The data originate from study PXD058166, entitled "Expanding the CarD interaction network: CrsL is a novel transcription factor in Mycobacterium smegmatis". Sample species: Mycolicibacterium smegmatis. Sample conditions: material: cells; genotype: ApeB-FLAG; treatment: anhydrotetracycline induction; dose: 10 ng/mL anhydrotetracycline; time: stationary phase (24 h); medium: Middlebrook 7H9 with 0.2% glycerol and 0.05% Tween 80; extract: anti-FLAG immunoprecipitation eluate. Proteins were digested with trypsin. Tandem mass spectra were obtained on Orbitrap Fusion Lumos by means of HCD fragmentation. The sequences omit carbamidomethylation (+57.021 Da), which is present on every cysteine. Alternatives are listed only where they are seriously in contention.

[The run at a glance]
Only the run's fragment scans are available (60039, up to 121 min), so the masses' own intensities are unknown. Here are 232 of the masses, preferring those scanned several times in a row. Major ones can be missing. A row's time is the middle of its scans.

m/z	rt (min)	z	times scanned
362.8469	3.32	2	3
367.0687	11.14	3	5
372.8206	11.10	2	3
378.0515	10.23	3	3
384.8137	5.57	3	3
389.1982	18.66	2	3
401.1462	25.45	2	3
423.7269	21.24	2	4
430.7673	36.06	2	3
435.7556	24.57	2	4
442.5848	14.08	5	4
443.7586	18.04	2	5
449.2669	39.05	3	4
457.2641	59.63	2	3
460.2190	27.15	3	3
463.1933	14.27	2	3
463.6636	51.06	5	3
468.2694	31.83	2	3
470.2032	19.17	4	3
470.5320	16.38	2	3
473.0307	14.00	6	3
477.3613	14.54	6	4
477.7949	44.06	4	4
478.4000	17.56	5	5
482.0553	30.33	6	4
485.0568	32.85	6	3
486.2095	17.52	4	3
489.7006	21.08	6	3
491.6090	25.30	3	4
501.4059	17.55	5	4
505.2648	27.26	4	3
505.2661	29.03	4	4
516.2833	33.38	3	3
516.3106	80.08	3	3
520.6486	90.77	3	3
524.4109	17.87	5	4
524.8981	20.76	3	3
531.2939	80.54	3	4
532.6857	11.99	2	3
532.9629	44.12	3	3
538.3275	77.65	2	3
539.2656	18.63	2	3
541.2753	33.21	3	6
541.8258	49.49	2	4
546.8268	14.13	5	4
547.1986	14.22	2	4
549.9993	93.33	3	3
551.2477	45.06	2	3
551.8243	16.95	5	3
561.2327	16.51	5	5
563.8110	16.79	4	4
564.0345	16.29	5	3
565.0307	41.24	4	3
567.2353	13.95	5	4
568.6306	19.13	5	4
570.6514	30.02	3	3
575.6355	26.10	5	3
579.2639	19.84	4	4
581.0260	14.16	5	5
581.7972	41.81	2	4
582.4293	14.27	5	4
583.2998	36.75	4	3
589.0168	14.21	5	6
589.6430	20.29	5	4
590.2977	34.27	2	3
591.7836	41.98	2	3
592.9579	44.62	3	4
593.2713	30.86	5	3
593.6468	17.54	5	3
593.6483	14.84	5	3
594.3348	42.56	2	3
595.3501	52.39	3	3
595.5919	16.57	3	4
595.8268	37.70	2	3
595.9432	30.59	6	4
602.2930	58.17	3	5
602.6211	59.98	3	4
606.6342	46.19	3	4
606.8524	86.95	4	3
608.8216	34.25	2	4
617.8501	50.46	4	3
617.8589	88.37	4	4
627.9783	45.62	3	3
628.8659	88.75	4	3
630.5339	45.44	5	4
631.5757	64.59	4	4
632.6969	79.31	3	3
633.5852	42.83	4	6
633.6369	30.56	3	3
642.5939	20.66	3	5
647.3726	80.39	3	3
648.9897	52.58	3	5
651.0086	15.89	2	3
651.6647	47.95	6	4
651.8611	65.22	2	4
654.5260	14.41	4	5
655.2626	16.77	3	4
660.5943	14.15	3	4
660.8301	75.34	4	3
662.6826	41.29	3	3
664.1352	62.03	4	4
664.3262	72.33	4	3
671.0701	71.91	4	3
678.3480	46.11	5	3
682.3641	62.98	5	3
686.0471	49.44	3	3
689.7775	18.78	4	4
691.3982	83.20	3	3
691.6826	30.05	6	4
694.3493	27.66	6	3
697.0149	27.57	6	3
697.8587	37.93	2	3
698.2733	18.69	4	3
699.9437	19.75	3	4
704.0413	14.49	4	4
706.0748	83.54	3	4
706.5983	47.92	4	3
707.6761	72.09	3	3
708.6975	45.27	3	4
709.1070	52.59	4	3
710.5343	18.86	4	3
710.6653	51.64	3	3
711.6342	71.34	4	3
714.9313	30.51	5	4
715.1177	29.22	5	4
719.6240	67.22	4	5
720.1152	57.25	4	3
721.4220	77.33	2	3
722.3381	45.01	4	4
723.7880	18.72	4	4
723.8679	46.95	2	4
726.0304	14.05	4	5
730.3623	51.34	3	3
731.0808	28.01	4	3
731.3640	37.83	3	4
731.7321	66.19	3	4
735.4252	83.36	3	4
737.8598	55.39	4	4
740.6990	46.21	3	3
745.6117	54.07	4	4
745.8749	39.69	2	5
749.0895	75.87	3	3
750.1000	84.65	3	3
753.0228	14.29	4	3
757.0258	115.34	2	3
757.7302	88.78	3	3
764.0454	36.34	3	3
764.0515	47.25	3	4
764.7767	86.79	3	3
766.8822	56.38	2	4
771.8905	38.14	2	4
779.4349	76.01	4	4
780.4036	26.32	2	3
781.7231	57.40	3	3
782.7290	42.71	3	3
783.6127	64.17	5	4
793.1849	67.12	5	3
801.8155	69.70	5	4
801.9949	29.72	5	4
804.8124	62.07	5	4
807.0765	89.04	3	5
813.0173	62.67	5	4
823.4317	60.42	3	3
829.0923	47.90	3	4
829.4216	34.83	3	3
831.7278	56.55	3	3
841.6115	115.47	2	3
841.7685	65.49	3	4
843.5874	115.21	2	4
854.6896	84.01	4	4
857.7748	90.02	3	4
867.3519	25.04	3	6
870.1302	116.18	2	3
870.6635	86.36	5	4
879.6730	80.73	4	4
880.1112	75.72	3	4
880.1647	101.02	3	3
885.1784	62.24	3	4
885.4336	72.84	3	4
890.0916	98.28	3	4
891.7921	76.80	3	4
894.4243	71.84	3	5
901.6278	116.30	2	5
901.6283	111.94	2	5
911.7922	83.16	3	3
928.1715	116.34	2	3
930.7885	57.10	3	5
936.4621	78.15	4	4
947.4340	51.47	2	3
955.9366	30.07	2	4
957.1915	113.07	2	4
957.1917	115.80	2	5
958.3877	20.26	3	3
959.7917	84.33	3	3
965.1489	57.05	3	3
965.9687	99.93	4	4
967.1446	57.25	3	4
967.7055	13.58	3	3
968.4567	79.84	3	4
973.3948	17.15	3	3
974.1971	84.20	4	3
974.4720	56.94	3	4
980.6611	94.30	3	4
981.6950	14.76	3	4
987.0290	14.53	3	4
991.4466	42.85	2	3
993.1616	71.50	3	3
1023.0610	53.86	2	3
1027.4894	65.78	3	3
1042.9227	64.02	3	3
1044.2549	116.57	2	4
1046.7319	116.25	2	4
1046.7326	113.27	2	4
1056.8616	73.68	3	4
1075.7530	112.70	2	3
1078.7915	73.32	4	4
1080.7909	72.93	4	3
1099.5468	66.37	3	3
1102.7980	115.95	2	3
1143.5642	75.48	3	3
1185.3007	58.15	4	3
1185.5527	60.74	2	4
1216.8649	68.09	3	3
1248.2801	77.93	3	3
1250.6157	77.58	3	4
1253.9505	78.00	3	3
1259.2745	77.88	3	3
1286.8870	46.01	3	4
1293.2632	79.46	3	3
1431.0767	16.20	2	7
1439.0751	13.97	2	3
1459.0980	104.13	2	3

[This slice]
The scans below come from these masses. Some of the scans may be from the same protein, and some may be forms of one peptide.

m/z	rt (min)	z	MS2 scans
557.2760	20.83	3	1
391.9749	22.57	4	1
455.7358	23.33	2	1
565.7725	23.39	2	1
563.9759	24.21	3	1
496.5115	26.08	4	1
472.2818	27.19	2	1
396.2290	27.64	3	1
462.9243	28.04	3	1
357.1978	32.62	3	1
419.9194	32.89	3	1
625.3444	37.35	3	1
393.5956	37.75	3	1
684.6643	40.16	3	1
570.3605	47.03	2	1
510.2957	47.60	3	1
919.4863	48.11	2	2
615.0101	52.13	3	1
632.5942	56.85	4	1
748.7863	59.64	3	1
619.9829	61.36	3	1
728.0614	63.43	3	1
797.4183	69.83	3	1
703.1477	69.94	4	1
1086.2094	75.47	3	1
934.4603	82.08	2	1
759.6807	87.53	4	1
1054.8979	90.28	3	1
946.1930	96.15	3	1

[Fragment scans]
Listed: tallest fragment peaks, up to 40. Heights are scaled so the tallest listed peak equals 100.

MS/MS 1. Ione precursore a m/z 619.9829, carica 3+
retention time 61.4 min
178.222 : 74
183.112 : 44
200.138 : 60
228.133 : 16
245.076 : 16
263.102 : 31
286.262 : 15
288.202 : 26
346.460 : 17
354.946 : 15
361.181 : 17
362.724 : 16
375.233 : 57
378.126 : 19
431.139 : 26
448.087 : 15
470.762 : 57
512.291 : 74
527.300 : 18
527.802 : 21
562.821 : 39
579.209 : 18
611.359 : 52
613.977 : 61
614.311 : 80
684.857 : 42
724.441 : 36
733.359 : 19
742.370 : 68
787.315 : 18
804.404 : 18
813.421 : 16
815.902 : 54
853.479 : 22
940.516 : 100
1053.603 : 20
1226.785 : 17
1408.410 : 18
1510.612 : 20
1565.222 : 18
Assignment: QVFDDEALSELVHSIR (very strong)
Identified fragments: 200.138 = a2; 228.133 = b2; 245.076 = DE internal; 263.102 = FD internal; 288.202 = y2; 362.724 = y6++; 375.233 = y3; 378.126 = FDD internal; 431.139 = DDEA internal; 470.762 = y8++; 512.291 = y4; 527.300 = y9++; 527.802 = y9++ isotope; 562.821 = y10++; 611.359 = y5; 613.977 = precursor-H2O+++; 614.311 = precursor-H2O+++ isotope; 684.857 = y12++; 724.441 = y6; 742.370 = y13++; 787.315 = b7-H2O; 815.902 = y14++; 853.479 = y7; 940.516 = y8; 1053.603 = y9

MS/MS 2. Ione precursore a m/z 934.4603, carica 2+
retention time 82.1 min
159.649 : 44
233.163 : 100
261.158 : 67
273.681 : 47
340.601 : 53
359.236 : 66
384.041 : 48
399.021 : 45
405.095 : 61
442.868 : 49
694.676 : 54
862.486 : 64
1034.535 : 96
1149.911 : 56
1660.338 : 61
Assignment: FISNADWGDWFAVLAR (strong)
Identified fragments: 233.163 = a2; 261.158 = b2; 359.236 = y3; 862.486 = y7; 1034.535 = y9

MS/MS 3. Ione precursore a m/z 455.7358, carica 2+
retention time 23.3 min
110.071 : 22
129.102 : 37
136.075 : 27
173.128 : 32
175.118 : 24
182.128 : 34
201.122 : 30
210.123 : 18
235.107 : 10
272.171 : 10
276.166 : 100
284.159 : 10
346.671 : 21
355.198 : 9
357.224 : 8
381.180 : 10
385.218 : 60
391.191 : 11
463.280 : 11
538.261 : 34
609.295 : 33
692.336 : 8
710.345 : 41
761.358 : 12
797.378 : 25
Assignment: LSTAFDTR (very strong)
Identified fragments: 173.128 = a2; 175.118 = y1; 201.122 = b2; 276.166 = y2; 284.159 = b3-H2O; 346.671 = y6-H2O++; 355.198 = b4-H2O; 391.191 = y3; 538.261 = y4; 609.295 = y5; 692.336 = y6-H2O; 710.345 = y6; 797.378 = y7

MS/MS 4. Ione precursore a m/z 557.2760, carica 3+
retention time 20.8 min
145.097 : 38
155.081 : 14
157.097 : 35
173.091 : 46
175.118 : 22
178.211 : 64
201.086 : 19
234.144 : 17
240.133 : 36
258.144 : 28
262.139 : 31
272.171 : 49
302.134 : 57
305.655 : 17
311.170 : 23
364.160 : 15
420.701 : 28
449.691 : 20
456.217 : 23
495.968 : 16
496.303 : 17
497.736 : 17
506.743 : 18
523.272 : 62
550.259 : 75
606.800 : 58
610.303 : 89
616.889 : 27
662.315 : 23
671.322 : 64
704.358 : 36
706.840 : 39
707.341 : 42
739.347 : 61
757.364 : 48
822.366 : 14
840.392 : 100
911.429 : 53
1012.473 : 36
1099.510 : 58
Assignment: GVTAEISTATESPNHR (very strong)
Identified fragments: 145.097 = TA-CO internal; 155.081 = TA-H2O internal; 157.097 = b2; 173.091 = TA internal; 175.118 = y1; 201.086 = AE internal; 240.133 = b3-H2O; 258.144 = b3; 262.139 = y4++; 302.134 = TAE internal; 305.655 = y5++; 311.170 = b4-H2O; 420.701 = y7++; 456.217 = y8++; 497.736 = y9-H2O++; 506.743 = y9++; 523.272 = y4; 550.259 = y10++; 606.800 = y11++; 610.303 = y5; 662.315 = y12-H2O++; 671.322 = y12++; 706.840 = y13++; 707.341 = y13++ isotope; 739.347 = y6; 757.364 = y14++; 840.392 = y7; 911.429 = y8; 1012.473 = y9; 1099.510 = y10

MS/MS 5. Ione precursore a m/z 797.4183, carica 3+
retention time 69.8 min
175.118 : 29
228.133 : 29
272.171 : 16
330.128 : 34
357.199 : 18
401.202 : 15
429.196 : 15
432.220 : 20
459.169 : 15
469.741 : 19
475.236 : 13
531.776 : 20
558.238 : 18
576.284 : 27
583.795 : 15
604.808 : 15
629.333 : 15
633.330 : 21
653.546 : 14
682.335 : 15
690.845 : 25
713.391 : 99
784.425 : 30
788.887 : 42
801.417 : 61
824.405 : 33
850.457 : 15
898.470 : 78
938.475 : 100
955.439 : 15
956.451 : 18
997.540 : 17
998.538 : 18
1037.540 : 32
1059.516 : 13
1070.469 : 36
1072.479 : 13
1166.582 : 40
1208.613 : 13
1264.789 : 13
Assignment: GLFSAVVDEQVTFVNAPALAADR (strong)
Identified fragments: 175.118 = y1; 357.199 = y7++; 432.220 = y4; 713.391 = y7; 784.425 = y8; 801.417 = y15++; 898.470 = y9; 997.540 = y10; 998.538 = y10 isotope
Looks chimeric with: VPGVDAPTLTEAGIDMTFTNWR [z=3] - 475.236 = y3; 576.284 = y4; 824.405 = y6; 955.439 = y7; 1070.469 = y8; 1208.613 = b13

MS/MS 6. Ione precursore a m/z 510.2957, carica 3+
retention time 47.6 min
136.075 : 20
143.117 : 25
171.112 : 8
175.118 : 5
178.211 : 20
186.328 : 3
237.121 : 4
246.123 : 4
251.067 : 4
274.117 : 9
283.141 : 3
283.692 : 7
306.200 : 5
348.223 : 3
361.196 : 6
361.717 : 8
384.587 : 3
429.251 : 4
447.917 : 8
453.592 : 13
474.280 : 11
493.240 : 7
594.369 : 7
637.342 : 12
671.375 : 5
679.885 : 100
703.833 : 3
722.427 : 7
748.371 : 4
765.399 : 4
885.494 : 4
Assignment: AVPVRGLAQYLWR (very strong)
Identified fragments: 136.075 = Y immonium; 143.117 = a2; 171.112 = b2; 175.118 = y1; 361.196 = y2; 453.592 = y11+++; 474.280 = y3; 594.369 = PVRGLA internal; 637.342 = y4; 671.375 = y11-NH3++; 679.885 = y11++; 748.371 = y5-NH3; 765.399 = y5

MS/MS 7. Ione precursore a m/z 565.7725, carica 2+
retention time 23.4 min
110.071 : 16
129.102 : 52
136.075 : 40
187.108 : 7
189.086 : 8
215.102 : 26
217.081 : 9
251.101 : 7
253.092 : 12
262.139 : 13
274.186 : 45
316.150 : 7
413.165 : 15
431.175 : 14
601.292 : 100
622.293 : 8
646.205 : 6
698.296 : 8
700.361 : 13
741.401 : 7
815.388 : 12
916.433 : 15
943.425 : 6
Assignment: VDTDVPDDVR (very strong)
Identified fragments: 187.108 = a2; 189.086 = DT-CO internal; 215.102 = b2; 217.081 = DT internal; 274.186 = y2; 316.150 = b3; 413.165 = b4-H2O; 431.175 = b4; 601.292 = y5; 700.361 = y6; 815.388 = y7; 916.433 = y8

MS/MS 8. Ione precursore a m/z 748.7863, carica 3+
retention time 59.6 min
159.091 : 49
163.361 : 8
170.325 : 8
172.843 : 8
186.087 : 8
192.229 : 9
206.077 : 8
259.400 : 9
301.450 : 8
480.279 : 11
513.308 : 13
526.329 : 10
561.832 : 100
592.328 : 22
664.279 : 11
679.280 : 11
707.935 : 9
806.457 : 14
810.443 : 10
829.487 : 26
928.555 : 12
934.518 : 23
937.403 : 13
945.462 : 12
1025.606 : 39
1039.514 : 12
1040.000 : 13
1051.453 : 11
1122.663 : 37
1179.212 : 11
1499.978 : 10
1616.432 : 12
Assignment: KLGLLVGALADAPPVSLQVQVR (weak)
Identified fragments: 513.308 = y9++; 526.329 = b11++; 561.832 = y10++; 829.487 = y7; 928.555 = y8; 1025.606 = y9; 1122.663 = y10

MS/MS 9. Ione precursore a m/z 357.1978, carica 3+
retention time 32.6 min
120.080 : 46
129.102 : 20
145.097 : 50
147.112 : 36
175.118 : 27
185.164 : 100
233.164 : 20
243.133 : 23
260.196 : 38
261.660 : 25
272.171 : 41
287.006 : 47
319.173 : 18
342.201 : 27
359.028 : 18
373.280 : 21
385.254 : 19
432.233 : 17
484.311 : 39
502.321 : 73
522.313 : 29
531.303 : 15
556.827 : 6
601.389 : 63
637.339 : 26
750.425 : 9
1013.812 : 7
Assignment: TAFLDHIPR (very strong)
Identified fragments: 120.080 = F immonium; 145.097 = a2; 175.118 = y1; 261.660 = y4++; 272.171 = y2; 319.173 = y5++; 385.254 = y3; 522.313 = y4; 637.339 = y5; 750.425 = y6

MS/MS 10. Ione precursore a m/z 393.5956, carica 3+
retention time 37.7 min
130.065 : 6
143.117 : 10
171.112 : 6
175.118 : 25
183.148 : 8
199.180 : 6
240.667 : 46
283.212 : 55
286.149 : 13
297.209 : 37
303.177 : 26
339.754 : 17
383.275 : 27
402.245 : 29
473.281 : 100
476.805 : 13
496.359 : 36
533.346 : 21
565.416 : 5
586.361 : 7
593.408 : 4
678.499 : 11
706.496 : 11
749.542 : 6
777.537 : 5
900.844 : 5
Assignment: LLRLPIAVQR (very strong)
Identified fragments: 143.117 = AV-CO internal; 171.112 = AV internal; 175.118 = y1; 199.180 = a2; 286.149 = y2-NH3; 297.209 = b5++; 303.177 = y2; 383.275 = b3; 402.245 = y3; 473.281 = y4; 476.805 = y8++; 496.359 = b4; 533.346 = y9++; 565.416 = a5; 586.361 = y5; 593.408 = b5; 678.499 = a6; 706.496 = b6; 749.542 = a7; 777.537 = b7

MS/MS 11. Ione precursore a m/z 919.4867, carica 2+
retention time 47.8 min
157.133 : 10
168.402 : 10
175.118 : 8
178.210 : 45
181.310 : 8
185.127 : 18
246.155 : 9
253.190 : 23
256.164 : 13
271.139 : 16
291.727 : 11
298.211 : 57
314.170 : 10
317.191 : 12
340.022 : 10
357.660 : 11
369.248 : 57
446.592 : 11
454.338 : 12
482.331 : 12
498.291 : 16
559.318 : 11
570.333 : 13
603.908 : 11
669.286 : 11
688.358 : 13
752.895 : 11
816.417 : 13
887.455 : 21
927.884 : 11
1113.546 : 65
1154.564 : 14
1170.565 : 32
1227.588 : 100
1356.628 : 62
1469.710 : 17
Assignment: ALLALEGGPEAQEELAAR (very strong)
Identified fragments: 157.133 = a2; 175.118 = y1; 185.127 = b2; 246.155 = y2; 256.164 = LAA internal; 298.211 = b3; 314.170 = ALE internal; 317.191 = y3; 369.248 = b4; 454.338 = a5; 482.331 = b5; 559.318 = y5; 688.358 = y6; 816.417 = y7; 887.455 = y8; 1113.546 = y10; 1170.565 = y11; 1227.588 = y12; 1356.628 = y13; 1469.710 = y14

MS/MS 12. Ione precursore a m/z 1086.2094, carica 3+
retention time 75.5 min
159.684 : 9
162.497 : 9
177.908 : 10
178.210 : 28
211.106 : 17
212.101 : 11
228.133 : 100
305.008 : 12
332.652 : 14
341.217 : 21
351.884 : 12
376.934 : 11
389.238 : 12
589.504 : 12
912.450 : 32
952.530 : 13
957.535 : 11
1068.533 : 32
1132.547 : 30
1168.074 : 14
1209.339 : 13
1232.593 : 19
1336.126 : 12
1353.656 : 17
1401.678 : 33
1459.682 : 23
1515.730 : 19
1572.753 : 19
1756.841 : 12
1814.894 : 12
Assignment: VQLNPLEEASAYQQLLDEFGVTHDELAAR (strong)
Identified fragments: 211.106 = b2-NH3; 212.101 = NP internal; 228.133 = b2; 341.217 = b3; 912.450 = y8; 1068.533 = y10; 1401.678 = y25++; 1459.682 = y13; 1572.753 = y14

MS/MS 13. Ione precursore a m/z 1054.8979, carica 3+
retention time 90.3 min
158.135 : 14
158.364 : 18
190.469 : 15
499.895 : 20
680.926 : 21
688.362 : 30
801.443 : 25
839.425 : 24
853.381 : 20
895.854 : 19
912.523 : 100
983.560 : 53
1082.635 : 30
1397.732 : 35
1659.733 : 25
Assignment: LALAGEFVPDAVNVGGGVVGEEVAPWLELVR (weak)
Identified fragments: 801.443 = b8; 912.523 = y7; 983.560 = y8; 1082.635 = y9; 1397.732 = y12

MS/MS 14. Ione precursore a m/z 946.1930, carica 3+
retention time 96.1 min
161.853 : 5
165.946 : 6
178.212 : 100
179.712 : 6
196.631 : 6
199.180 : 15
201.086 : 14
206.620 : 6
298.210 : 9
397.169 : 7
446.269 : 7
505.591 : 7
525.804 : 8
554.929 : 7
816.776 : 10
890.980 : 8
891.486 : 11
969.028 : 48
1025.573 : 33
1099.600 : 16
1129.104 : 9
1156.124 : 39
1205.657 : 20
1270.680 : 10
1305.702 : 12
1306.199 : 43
Assignment: LIAEVNFLGVVELLEAWRPALAAADR (strong)
Identified fragments: 199.180 = a2; 298.210 = b3; 890.980 = y16++; 891.486 = y16++ isotope; 969.028 = y18++; 1025.573 = y19++; 1156.124 = y21++; 1205.657 = y22++; 1305.702 = y24++

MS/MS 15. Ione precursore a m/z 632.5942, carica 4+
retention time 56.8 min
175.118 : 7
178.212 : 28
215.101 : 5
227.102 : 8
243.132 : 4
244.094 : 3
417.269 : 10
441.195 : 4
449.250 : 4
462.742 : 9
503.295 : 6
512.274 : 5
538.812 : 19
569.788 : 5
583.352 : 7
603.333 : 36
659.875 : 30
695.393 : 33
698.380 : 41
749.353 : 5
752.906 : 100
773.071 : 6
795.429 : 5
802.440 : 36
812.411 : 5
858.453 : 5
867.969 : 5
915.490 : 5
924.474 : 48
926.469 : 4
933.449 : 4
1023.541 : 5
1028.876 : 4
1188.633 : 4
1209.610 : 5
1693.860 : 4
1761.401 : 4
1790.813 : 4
Assignment: LVRVDDPEVDALEAGDRLLYIR (very strong)
Identified fragments: 175.118 = y1; 215.101 = VD internal; 227.102 = PE internal; 243.132 = LE internal; 244.094 = AGD internal; 417.269 = y6++; 441.195 = DPEV internal; 462.742 = b8++; 503.295 = y8++; 512.274 = b9++; 538.812 = y9++; 569.788 = b10++; 583.352 = b5; 603.333 = y10++; 659.875 = y11++; 695.393 = y12++; 698.380 = b6; 752.906 = y13++; 795.429 = b7; 802.440 = y14++; 858.453 = y15-NH3++; 915.490 = y16++; 924.474 = b8; 1023.541 = b9; 1188.633 = y10-NH3; 1209.610 = b11

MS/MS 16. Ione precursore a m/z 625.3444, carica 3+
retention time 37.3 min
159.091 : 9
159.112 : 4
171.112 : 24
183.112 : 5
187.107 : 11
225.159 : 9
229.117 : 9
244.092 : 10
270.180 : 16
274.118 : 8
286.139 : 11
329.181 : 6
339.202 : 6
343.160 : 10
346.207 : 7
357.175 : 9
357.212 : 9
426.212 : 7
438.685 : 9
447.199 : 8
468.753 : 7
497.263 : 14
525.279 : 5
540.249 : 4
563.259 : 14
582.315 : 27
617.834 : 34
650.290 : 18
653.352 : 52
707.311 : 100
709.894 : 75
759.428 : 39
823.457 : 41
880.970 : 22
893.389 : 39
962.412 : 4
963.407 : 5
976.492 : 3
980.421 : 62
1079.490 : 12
Assignment: LDGAVLAAGLGPGPGAERPR (very strong)
Identified fragments: 171.112 = AV internal; 229.117 = b2; 244.092 = DGA internal; 286.139 = b3; 329.181 = a4; 343.160 = DGAV internal; 357.175 = b4; 468.753 = y9++; 497.263 = y10++; 582.315 = y12++; 617.834 = y13++; 653.352 = y14++; 709.894 = y15++; 759.428 = y16++; 823.457 = y18++; 880.970 = y19++; 976.492 = y10-NH3

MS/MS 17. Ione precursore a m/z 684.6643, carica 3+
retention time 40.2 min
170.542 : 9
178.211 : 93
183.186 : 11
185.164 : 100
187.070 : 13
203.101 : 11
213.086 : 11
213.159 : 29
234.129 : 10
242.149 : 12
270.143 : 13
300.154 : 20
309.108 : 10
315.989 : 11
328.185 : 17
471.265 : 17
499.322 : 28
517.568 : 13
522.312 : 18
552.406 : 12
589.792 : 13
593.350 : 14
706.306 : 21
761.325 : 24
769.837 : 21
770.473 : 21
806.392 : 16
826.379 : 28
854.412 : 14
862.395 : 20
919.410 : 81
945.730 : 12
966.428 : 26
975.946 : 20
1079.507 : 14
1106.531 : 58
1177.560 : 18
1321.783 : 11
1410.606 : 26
Assignment: SSLGGAATTEAPWDDAPHLR (strong)
Identified fragments: 270.143 = b3-H2O; 522.312 = y4; 593.350 = y5; 854.412 = y16++; 1106.531 = y9; 1177.560 = y10

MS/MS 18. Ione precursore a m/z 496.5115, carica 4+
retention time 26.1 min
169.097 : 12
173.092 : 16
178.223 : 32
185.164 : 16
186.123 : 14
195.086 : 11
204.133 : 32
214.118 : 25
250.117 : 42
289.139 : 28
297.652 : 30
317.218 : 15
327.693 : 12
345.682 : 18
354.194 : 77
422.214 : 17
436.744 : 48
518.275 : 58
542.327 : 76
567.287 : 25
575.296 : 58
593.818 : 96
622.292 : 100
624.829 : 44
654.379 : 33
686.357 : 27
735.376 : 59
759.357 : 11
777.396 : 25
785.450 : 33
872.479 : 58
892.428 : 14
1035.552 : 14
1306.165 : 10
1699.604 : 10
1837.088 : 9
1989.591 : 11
Assignment: AEGHNLIVNYSDKPGALGK (very strong)
Identified fragments: 173.092 = a2; 186.123 = y2-H2O; 195.086 = GH internal; 204.133 = y2; 214.118 = VN internal; 317.218 = y3; 422.214 = GHNL internal; 436.744 = y9++; 518.275 = y10++; 542.327 = y6; 575.296 = y11++; 622.292 = b6; 624.829 = y12++; 735.376 = b7; 785.450 = y8; 872.479 = y9; 1035.552 = y10

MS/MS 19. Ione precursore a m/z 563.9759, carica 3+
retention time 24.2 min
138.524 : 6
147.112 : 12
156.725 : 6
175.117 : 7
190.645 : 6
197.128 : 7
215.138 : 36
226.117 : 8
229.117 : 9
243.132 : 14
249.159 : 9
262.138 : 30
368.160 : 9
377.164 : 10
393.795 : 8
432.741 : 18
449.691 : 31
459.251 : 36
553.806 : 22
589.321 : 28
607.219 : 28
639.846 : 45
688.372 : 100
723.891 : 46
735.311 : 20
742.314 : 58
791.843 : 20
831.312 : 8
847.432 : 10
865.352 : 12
Assignment: EIAPTAIEPNPRQPR as its M+1 isotope (very strong)
Identified fragments: 175.117 = y1; 215.138 = a2; 226.117 = QP internal; 243.132 = b2; 432.741 = y7++; 459.251 = y12+++; 553.806 = y9++; 589.321 = y10++; 639.846 = y11++; 688.372 = y12++; 723.891 = y13++

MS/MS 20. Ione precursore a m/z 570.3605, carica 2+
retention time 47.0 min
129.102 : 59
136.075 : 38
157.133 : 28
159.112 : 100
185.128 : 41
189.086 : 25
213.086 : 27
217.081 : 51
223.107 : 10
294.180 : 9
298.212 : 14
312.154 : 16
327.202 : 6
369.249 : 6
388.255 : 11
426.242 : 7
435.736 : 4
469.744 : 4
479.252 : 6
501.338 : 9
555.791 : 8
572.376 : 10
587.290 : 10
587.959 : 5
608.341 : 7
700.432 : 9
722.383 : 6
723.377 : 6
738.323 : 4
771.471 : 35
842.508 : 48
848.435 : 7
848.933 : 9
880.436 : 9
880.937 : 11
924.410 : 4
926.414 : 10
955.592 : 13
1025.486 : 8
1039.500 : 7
Assignment: ALIAAQALGLAK (very strong)
Identified fragments: 129.102 = y1-H2O; 157.133 = a2; 185.128 = b2; 298.212 = b3; 369.249 = b4; 388.255 = y4; 501.338 = y5; 572.376 = y6; 700.432 = y7; 771.471 = y8; 842.508 = y9; 955.592 = y10

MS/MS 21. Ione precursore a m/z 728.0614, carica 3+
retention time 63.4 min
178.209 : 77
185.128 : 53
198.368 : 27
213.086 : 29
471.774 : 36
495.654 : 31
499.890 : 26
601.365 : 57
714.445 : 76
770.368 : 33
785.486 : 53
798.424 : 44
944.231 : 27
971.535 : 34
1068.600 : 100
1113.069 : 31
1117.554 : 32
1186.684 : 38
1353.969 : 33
Assignment: LAAIDSNLTSQPDAALVDVLR (strong)
Identified fragments: 185.128 = b2; 213.086 = PD internal; 601.365 = y5; 714.445 = y6; 785.486 = y7; 798.424 = b8; 971.535 = y9; 1068.600 = y10

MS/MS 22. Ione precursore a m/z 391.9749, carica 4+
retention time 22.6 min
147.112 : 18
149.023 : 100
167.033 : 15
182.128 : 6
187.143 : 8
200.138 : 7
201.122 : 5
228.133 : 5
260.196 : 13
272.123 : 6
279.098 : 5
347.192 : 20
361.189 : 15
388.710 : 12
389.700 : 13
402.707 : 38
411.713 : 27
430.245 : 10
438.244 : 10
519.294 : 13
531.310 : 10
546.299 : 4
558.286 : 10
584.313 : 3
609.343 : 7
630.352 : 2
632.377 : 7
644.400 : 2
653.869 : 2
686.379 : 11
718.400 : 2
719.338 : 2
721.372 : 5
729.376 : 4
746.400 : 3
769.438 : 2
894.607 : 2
Assignment: LREQGHTVIGVDLK (very strong)
Identified fragments: 147.112 = y1; 260.196 = y2; 272.123 = GVD internal; 361.189 = b6++; 402.707 = b7-H2O++; 411.713 = b7++; 531.310 = y5; 546.299 = b10++; 584.313 = b5; 644.400 = y6; 721.372 = b6

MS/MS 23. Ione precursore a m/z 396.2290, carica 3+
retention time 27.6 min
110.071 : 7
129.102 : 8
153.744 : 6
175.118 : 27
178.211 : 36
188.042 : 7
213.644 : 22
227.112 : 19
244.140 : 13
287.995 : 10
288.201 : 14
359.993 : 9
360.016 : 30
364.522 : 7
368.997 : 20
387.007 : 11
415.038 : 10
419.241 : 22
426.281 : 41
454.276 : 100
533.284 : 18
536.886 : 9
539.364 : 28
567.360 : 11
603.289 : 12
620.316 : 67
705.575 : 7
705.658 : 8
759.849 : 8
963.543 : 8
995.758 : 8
Assignment: SRPLISNMIR (very strong)
Identified fragments: 175.118 = y1; 227.112 = b2-NH3; 244.140 = b2; 288.201 = y2; 419.241 = y3; 426.281 = a4; 454.276 = b4; 533.284 = y4; 539.364 = a5; 567.360 = b5; 603.289 = y5-NH3; 620.316 = y5

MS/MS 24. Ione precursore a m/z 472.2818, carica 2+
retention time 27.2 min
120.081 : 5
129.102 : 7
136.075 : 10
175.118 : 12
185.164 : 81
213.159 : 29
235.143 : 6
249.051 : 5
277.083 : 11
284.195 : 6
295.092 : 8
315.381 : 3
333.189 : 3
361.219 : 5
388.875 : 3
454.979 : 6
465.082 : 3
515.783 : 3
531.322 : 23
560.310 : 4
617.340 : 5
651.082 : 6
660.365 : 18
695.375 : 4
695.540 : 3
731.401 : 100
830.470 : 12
Assignment: IVAEGLSVR (very strong)
Identified fragments: 175.118 = y1; 185.164 = a2; 213.159 = b2; 284.195 = b3; 361.219 = y3; 531.322 = y5; 660.365 = y6; 731.401 = y7; 830.470 = y8

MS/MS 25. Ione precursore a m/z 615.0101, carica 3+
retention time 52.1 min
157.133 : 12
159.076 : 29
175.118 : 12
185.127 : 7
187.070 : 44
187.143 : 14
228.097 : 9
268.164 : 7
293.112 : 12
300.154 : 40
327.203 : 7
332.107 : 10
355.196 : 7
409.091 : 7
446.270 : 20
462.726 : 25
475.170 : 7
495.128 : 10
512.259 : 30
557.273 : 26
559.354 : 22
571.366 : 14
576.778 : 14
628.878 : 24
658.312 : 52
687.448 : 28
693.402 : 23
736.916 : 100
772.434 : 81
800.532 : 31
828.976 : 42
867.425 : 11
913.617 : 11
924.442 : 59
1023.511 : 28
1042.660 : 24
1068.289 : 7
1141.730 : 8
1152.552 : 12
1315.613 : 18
Assignment: GELASEDVEILKLSALR (very strong)
Identified fragments: 157.133 = LA-CO internal; 159.076 = a2; 175.118 = y1; 185.127 = LA internal; 187.070 = b2; 300.154 = b3; 332.107 = SED internal; 446.270 = y4; 559.354 = y5; 571.366 = y10++; 628.878 = y11++; 687.448 = y6; 693.402 = y12++; 736.916 = y13++; 772.434 = y14++; 800.532 = y7; 828.976 = y15++; 913.617 = y8; 1042.660 = y9; 1141.730 = y10

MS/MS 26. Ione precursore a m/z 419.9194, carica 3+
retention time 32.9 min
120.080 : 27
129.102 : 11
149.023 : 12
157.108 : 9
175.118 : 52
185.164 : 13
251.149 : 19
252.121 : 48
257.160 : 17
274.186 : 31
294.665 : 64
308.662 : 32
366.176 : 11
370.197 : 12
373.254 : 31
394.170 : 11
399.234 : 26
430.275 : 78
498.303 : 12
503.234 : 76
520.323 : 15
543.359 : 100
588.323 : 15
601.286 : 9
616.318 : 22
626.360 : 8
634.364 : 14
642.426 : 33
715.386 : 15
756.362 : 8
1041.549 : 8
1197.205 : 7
Assignment: HLHDIVLGVVR (very strong)
Identified fragments: 157.108 = y1-H2O; 175.118 = y1; 251.149 = b2; 252.121 = b4++; 257.160 = y2-NH3; 274.186 = y2; 308.662 = b5++; 366.176 = LHD internal; 370.197 = b3-H2O; 373.254 = y3; 430.275 = y4; 503.234 = b4; 543.359 = y5; 588.323 = a5; 616.318 = b5; 642.426 = y6; 715.386 = b6

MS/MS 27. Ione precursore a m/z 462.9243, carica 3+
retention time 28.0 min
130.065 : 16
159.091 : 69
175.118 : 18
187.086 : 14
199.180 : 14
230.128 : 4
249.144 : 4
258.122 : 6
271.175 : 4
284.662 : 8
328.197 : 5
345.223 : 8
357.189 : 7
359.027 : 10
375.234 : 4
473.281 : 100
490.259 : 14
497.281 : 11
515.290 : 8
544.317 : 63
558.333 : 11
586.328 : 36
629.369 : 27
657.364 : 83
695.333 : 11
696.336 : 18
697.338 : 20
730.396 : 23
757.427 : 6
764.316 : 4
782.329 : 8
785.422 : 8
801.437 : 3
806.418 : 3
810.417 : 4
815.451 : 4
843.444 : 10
Assignment: RTAVSAAWAGAGIR (very strong)
Identified fragments: 159.091 = W immonium; 175.118 = y1; 230.128 = AW-CO internal; 249.144 = b5-H2O++; 258.122 = AW internal; 271.175 = y2-NH3; 284.662 = b6-H2O++; 328.197 = y3-NH3; 345.223 = y3; 357.189 = y7-NH3++; 473.281 = y5; 497.281 = b5-H2O; 515.290 = b5; 544.317 = y6; 558.333 = a6; 586.328 = b6; 629.369 = a7; 657.364 = b7; 730.396 = y7; 801.437 = y8; 815.451 = a8; 843.444 = b8

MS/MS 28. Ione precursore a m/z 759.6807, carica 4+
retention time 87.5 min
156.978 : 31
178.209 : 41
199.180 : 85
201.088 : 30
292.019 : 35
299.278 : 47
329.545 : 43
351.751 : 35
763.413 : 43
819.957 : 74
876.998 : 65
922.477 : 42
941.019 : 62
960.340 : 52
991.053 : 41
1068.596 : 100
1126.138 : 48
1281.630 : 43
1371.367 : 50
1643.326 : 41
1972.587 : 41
Assignment: LIAEVNFLGVVELLEAWRPALAAADRAK (weak)
Identified fragments: 199.180 = a2; 763.413 = y14++; 819.957 = y15++; 941.019 = y17++; 1068.596 = y20++

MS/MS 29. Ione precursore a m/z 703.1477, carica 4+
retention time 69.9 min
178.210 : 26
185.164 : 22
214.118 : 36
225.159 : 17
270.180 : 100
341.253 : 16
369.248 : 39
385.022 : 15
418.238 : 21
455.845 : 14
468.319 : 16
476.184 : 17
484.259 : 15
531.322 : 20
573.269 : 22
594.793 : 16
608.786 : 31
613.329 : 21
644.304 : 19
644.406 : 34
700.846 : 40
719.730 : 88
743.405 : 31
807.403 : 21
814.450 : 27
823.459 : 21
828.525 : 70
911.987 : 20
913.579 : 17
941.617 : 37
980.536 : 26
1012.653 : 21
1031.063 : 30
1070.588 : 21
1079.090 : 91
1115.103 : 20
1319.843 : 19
Assignment: GVLVVNAPTSNIHSAAEHAIALLLATAR (strong)
Identified fragments: 214.118 = VN internal; 270.180 = b3; 341.253 = a4; 369.248 = b4; 418.238 = y4; 468.319 = b5; 531.322 = y5; 644.406 = y6; 719.730 = y21+++; 743.405 = y22+++; 814.450 = y24+++; 828.525 = y8; 941.617 = y9; 1012.653 = y10; 1079.090 = y21++

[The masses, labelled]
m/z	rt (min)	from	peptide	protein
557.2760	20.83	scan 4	GVTAEISTATESPNHR	serA
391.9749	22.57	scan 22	LREQGHTVIGVDLK	3-alpha-hydroxysteroid dehydrogenase (A0QYL7)
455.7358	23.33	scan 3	LSTAFDTR	parB
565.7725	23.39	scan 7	VDTDVPDDVR	serA
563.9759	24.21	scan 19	EIAPTAIEPNPRQPR as its M+1 isotope	parB
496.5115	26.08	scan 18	AEGHNLIVNYSDKPGALGK	serA
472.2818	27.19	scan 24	IVAEGLSVR	parB
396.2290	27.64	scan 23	SRPLISNMIR	parB
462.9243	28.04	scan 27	RTAVSAAWAGAGIR	3-alpha-hydroxysteroid dehydrogenase (A0QYL7)
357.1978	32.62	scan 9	TAFLDHIPR	Pyridine nucleotide-disulfide oxidoreductase domain-containing protein 2 (I7FDY2)
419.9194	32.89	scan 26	HLHDIVLGVVR	Transmembrane cation transporter (I7FA13)
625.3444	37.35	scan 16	LDGAVLAAGLGPGPGAERPR	3-alpha-hydroxysteroid dehydrogenase (A0QYL7)
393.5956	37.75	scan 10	LLRLPIAVQR	parB
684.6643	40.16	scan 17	SSLGGAATTEAPWDDAPHLR	Pyridine nucleotide-disulfide oxidoreductase domain-containing protein 2 (I7FDY2)
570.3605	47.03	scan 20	ALIAAQALGLAK	Acyl-CoA dehydrogenase (A0QZD1)
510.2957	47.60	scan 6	AVPVRGLAQYLWR	3-alpha-hydroxysteroid dehydrogenase (A0QYL7)
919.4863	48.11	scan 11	ALLALEGGPEAQEELAAR	parB
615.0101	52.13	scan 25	GELASEDVEILKLSALR	serA
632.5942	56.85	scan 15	LVRVDDPEVDALEAGDRLLYIR	Transmembrane cation transporter (I7FA13)
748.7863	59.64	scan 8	KLGLLVGALADAPPVSLQVQVR (uncertain)	serA, if the peptide is right
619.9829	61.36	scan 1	QVFDDEALSELVHSIR	parB
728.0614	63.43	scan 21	LAAIDSNLTSQPDAALVDVLR	Transmembrane cation transporter (I7FA13)
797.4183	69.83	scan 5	GLFSAVVDEQVTFVNAPALAADR	serA
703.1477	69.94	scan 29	GVLVVNAPTSNIHSAAEHAIALLLATAR	serA
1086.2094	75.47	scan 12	VQLNPLEEASAYQQLLDEFGVTHDELAAR	parB
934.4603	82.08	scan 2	FISNADWGDWFAVLAR	Acyl-CoA dehydrogenase (A0QZD1)
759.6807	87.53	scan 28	LIAEVNFLGVVELLEAWRPALAAADRAK (uncertain)	3-alpha-hydroxysteroid dehydrogenase (A0QYL7), if the peptide is right
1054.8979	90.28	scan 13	LALAGEFVPDAVNVGGGVVGEEVAPWLELVR (uncertain)	serA, if the peptide is right
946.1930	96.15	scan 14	LIAEVNFLGVVELLEAWRPALAAADR	3-alpha-hydroxysteroid dehydrogenase (A0QYL7)

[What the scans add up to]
- Scans 1, 3, 10, 11, 12, 19, 23 and 24: 8 peptides of Chromosome-partitioning protein parB (parB, I7GC04). These scans cover residues 88-118, 183-211, 215-234, 248-274 and 310-317 of its 351 residues.
- Scans 2 and 20: 2 peptides of Acyl-CoA dehydrogenase (MSMEG_3982, A0QZD1). These scans cover residues 151-166 and 236-247 of its 377 residues.
- Scans 4, 5, 7, 18, 25 and 29: 6 peptides of D-3-phosphoglycerate dehydrogenase (serA, I7FJ29). These scans cover residues 88-115, 354-409, 451-469 and 501-510 of its 528 residues. Scans 8 and 13 may belong here too.
- Scans 6, 14, 16, 22 and 27: 5 peptides of 3-alpha-hydroxysteroid dehydrogenase (MSMEG_3704, A0QYL7). These scans cover residues 38-51, 80-125, 187-200 and 281-293 of its 300 residues. Scan 28 may belong here too.
- Scans 9 and 17: 2 peptides of Pyridine nucleotide-disulfide oxidoreductase domain-containing protein 2 (MSMEI_0647, I7FDY2). These scans cover residues 37-56 and 306-314 of its 553 residues.
- Scans 15, 21 and 26: 3 peptides of Transmembrane cation transporter (MSMEI_1903, I7FA13). These scans cover residues 10-30, 323-333 and 337-358 of its 364 residues.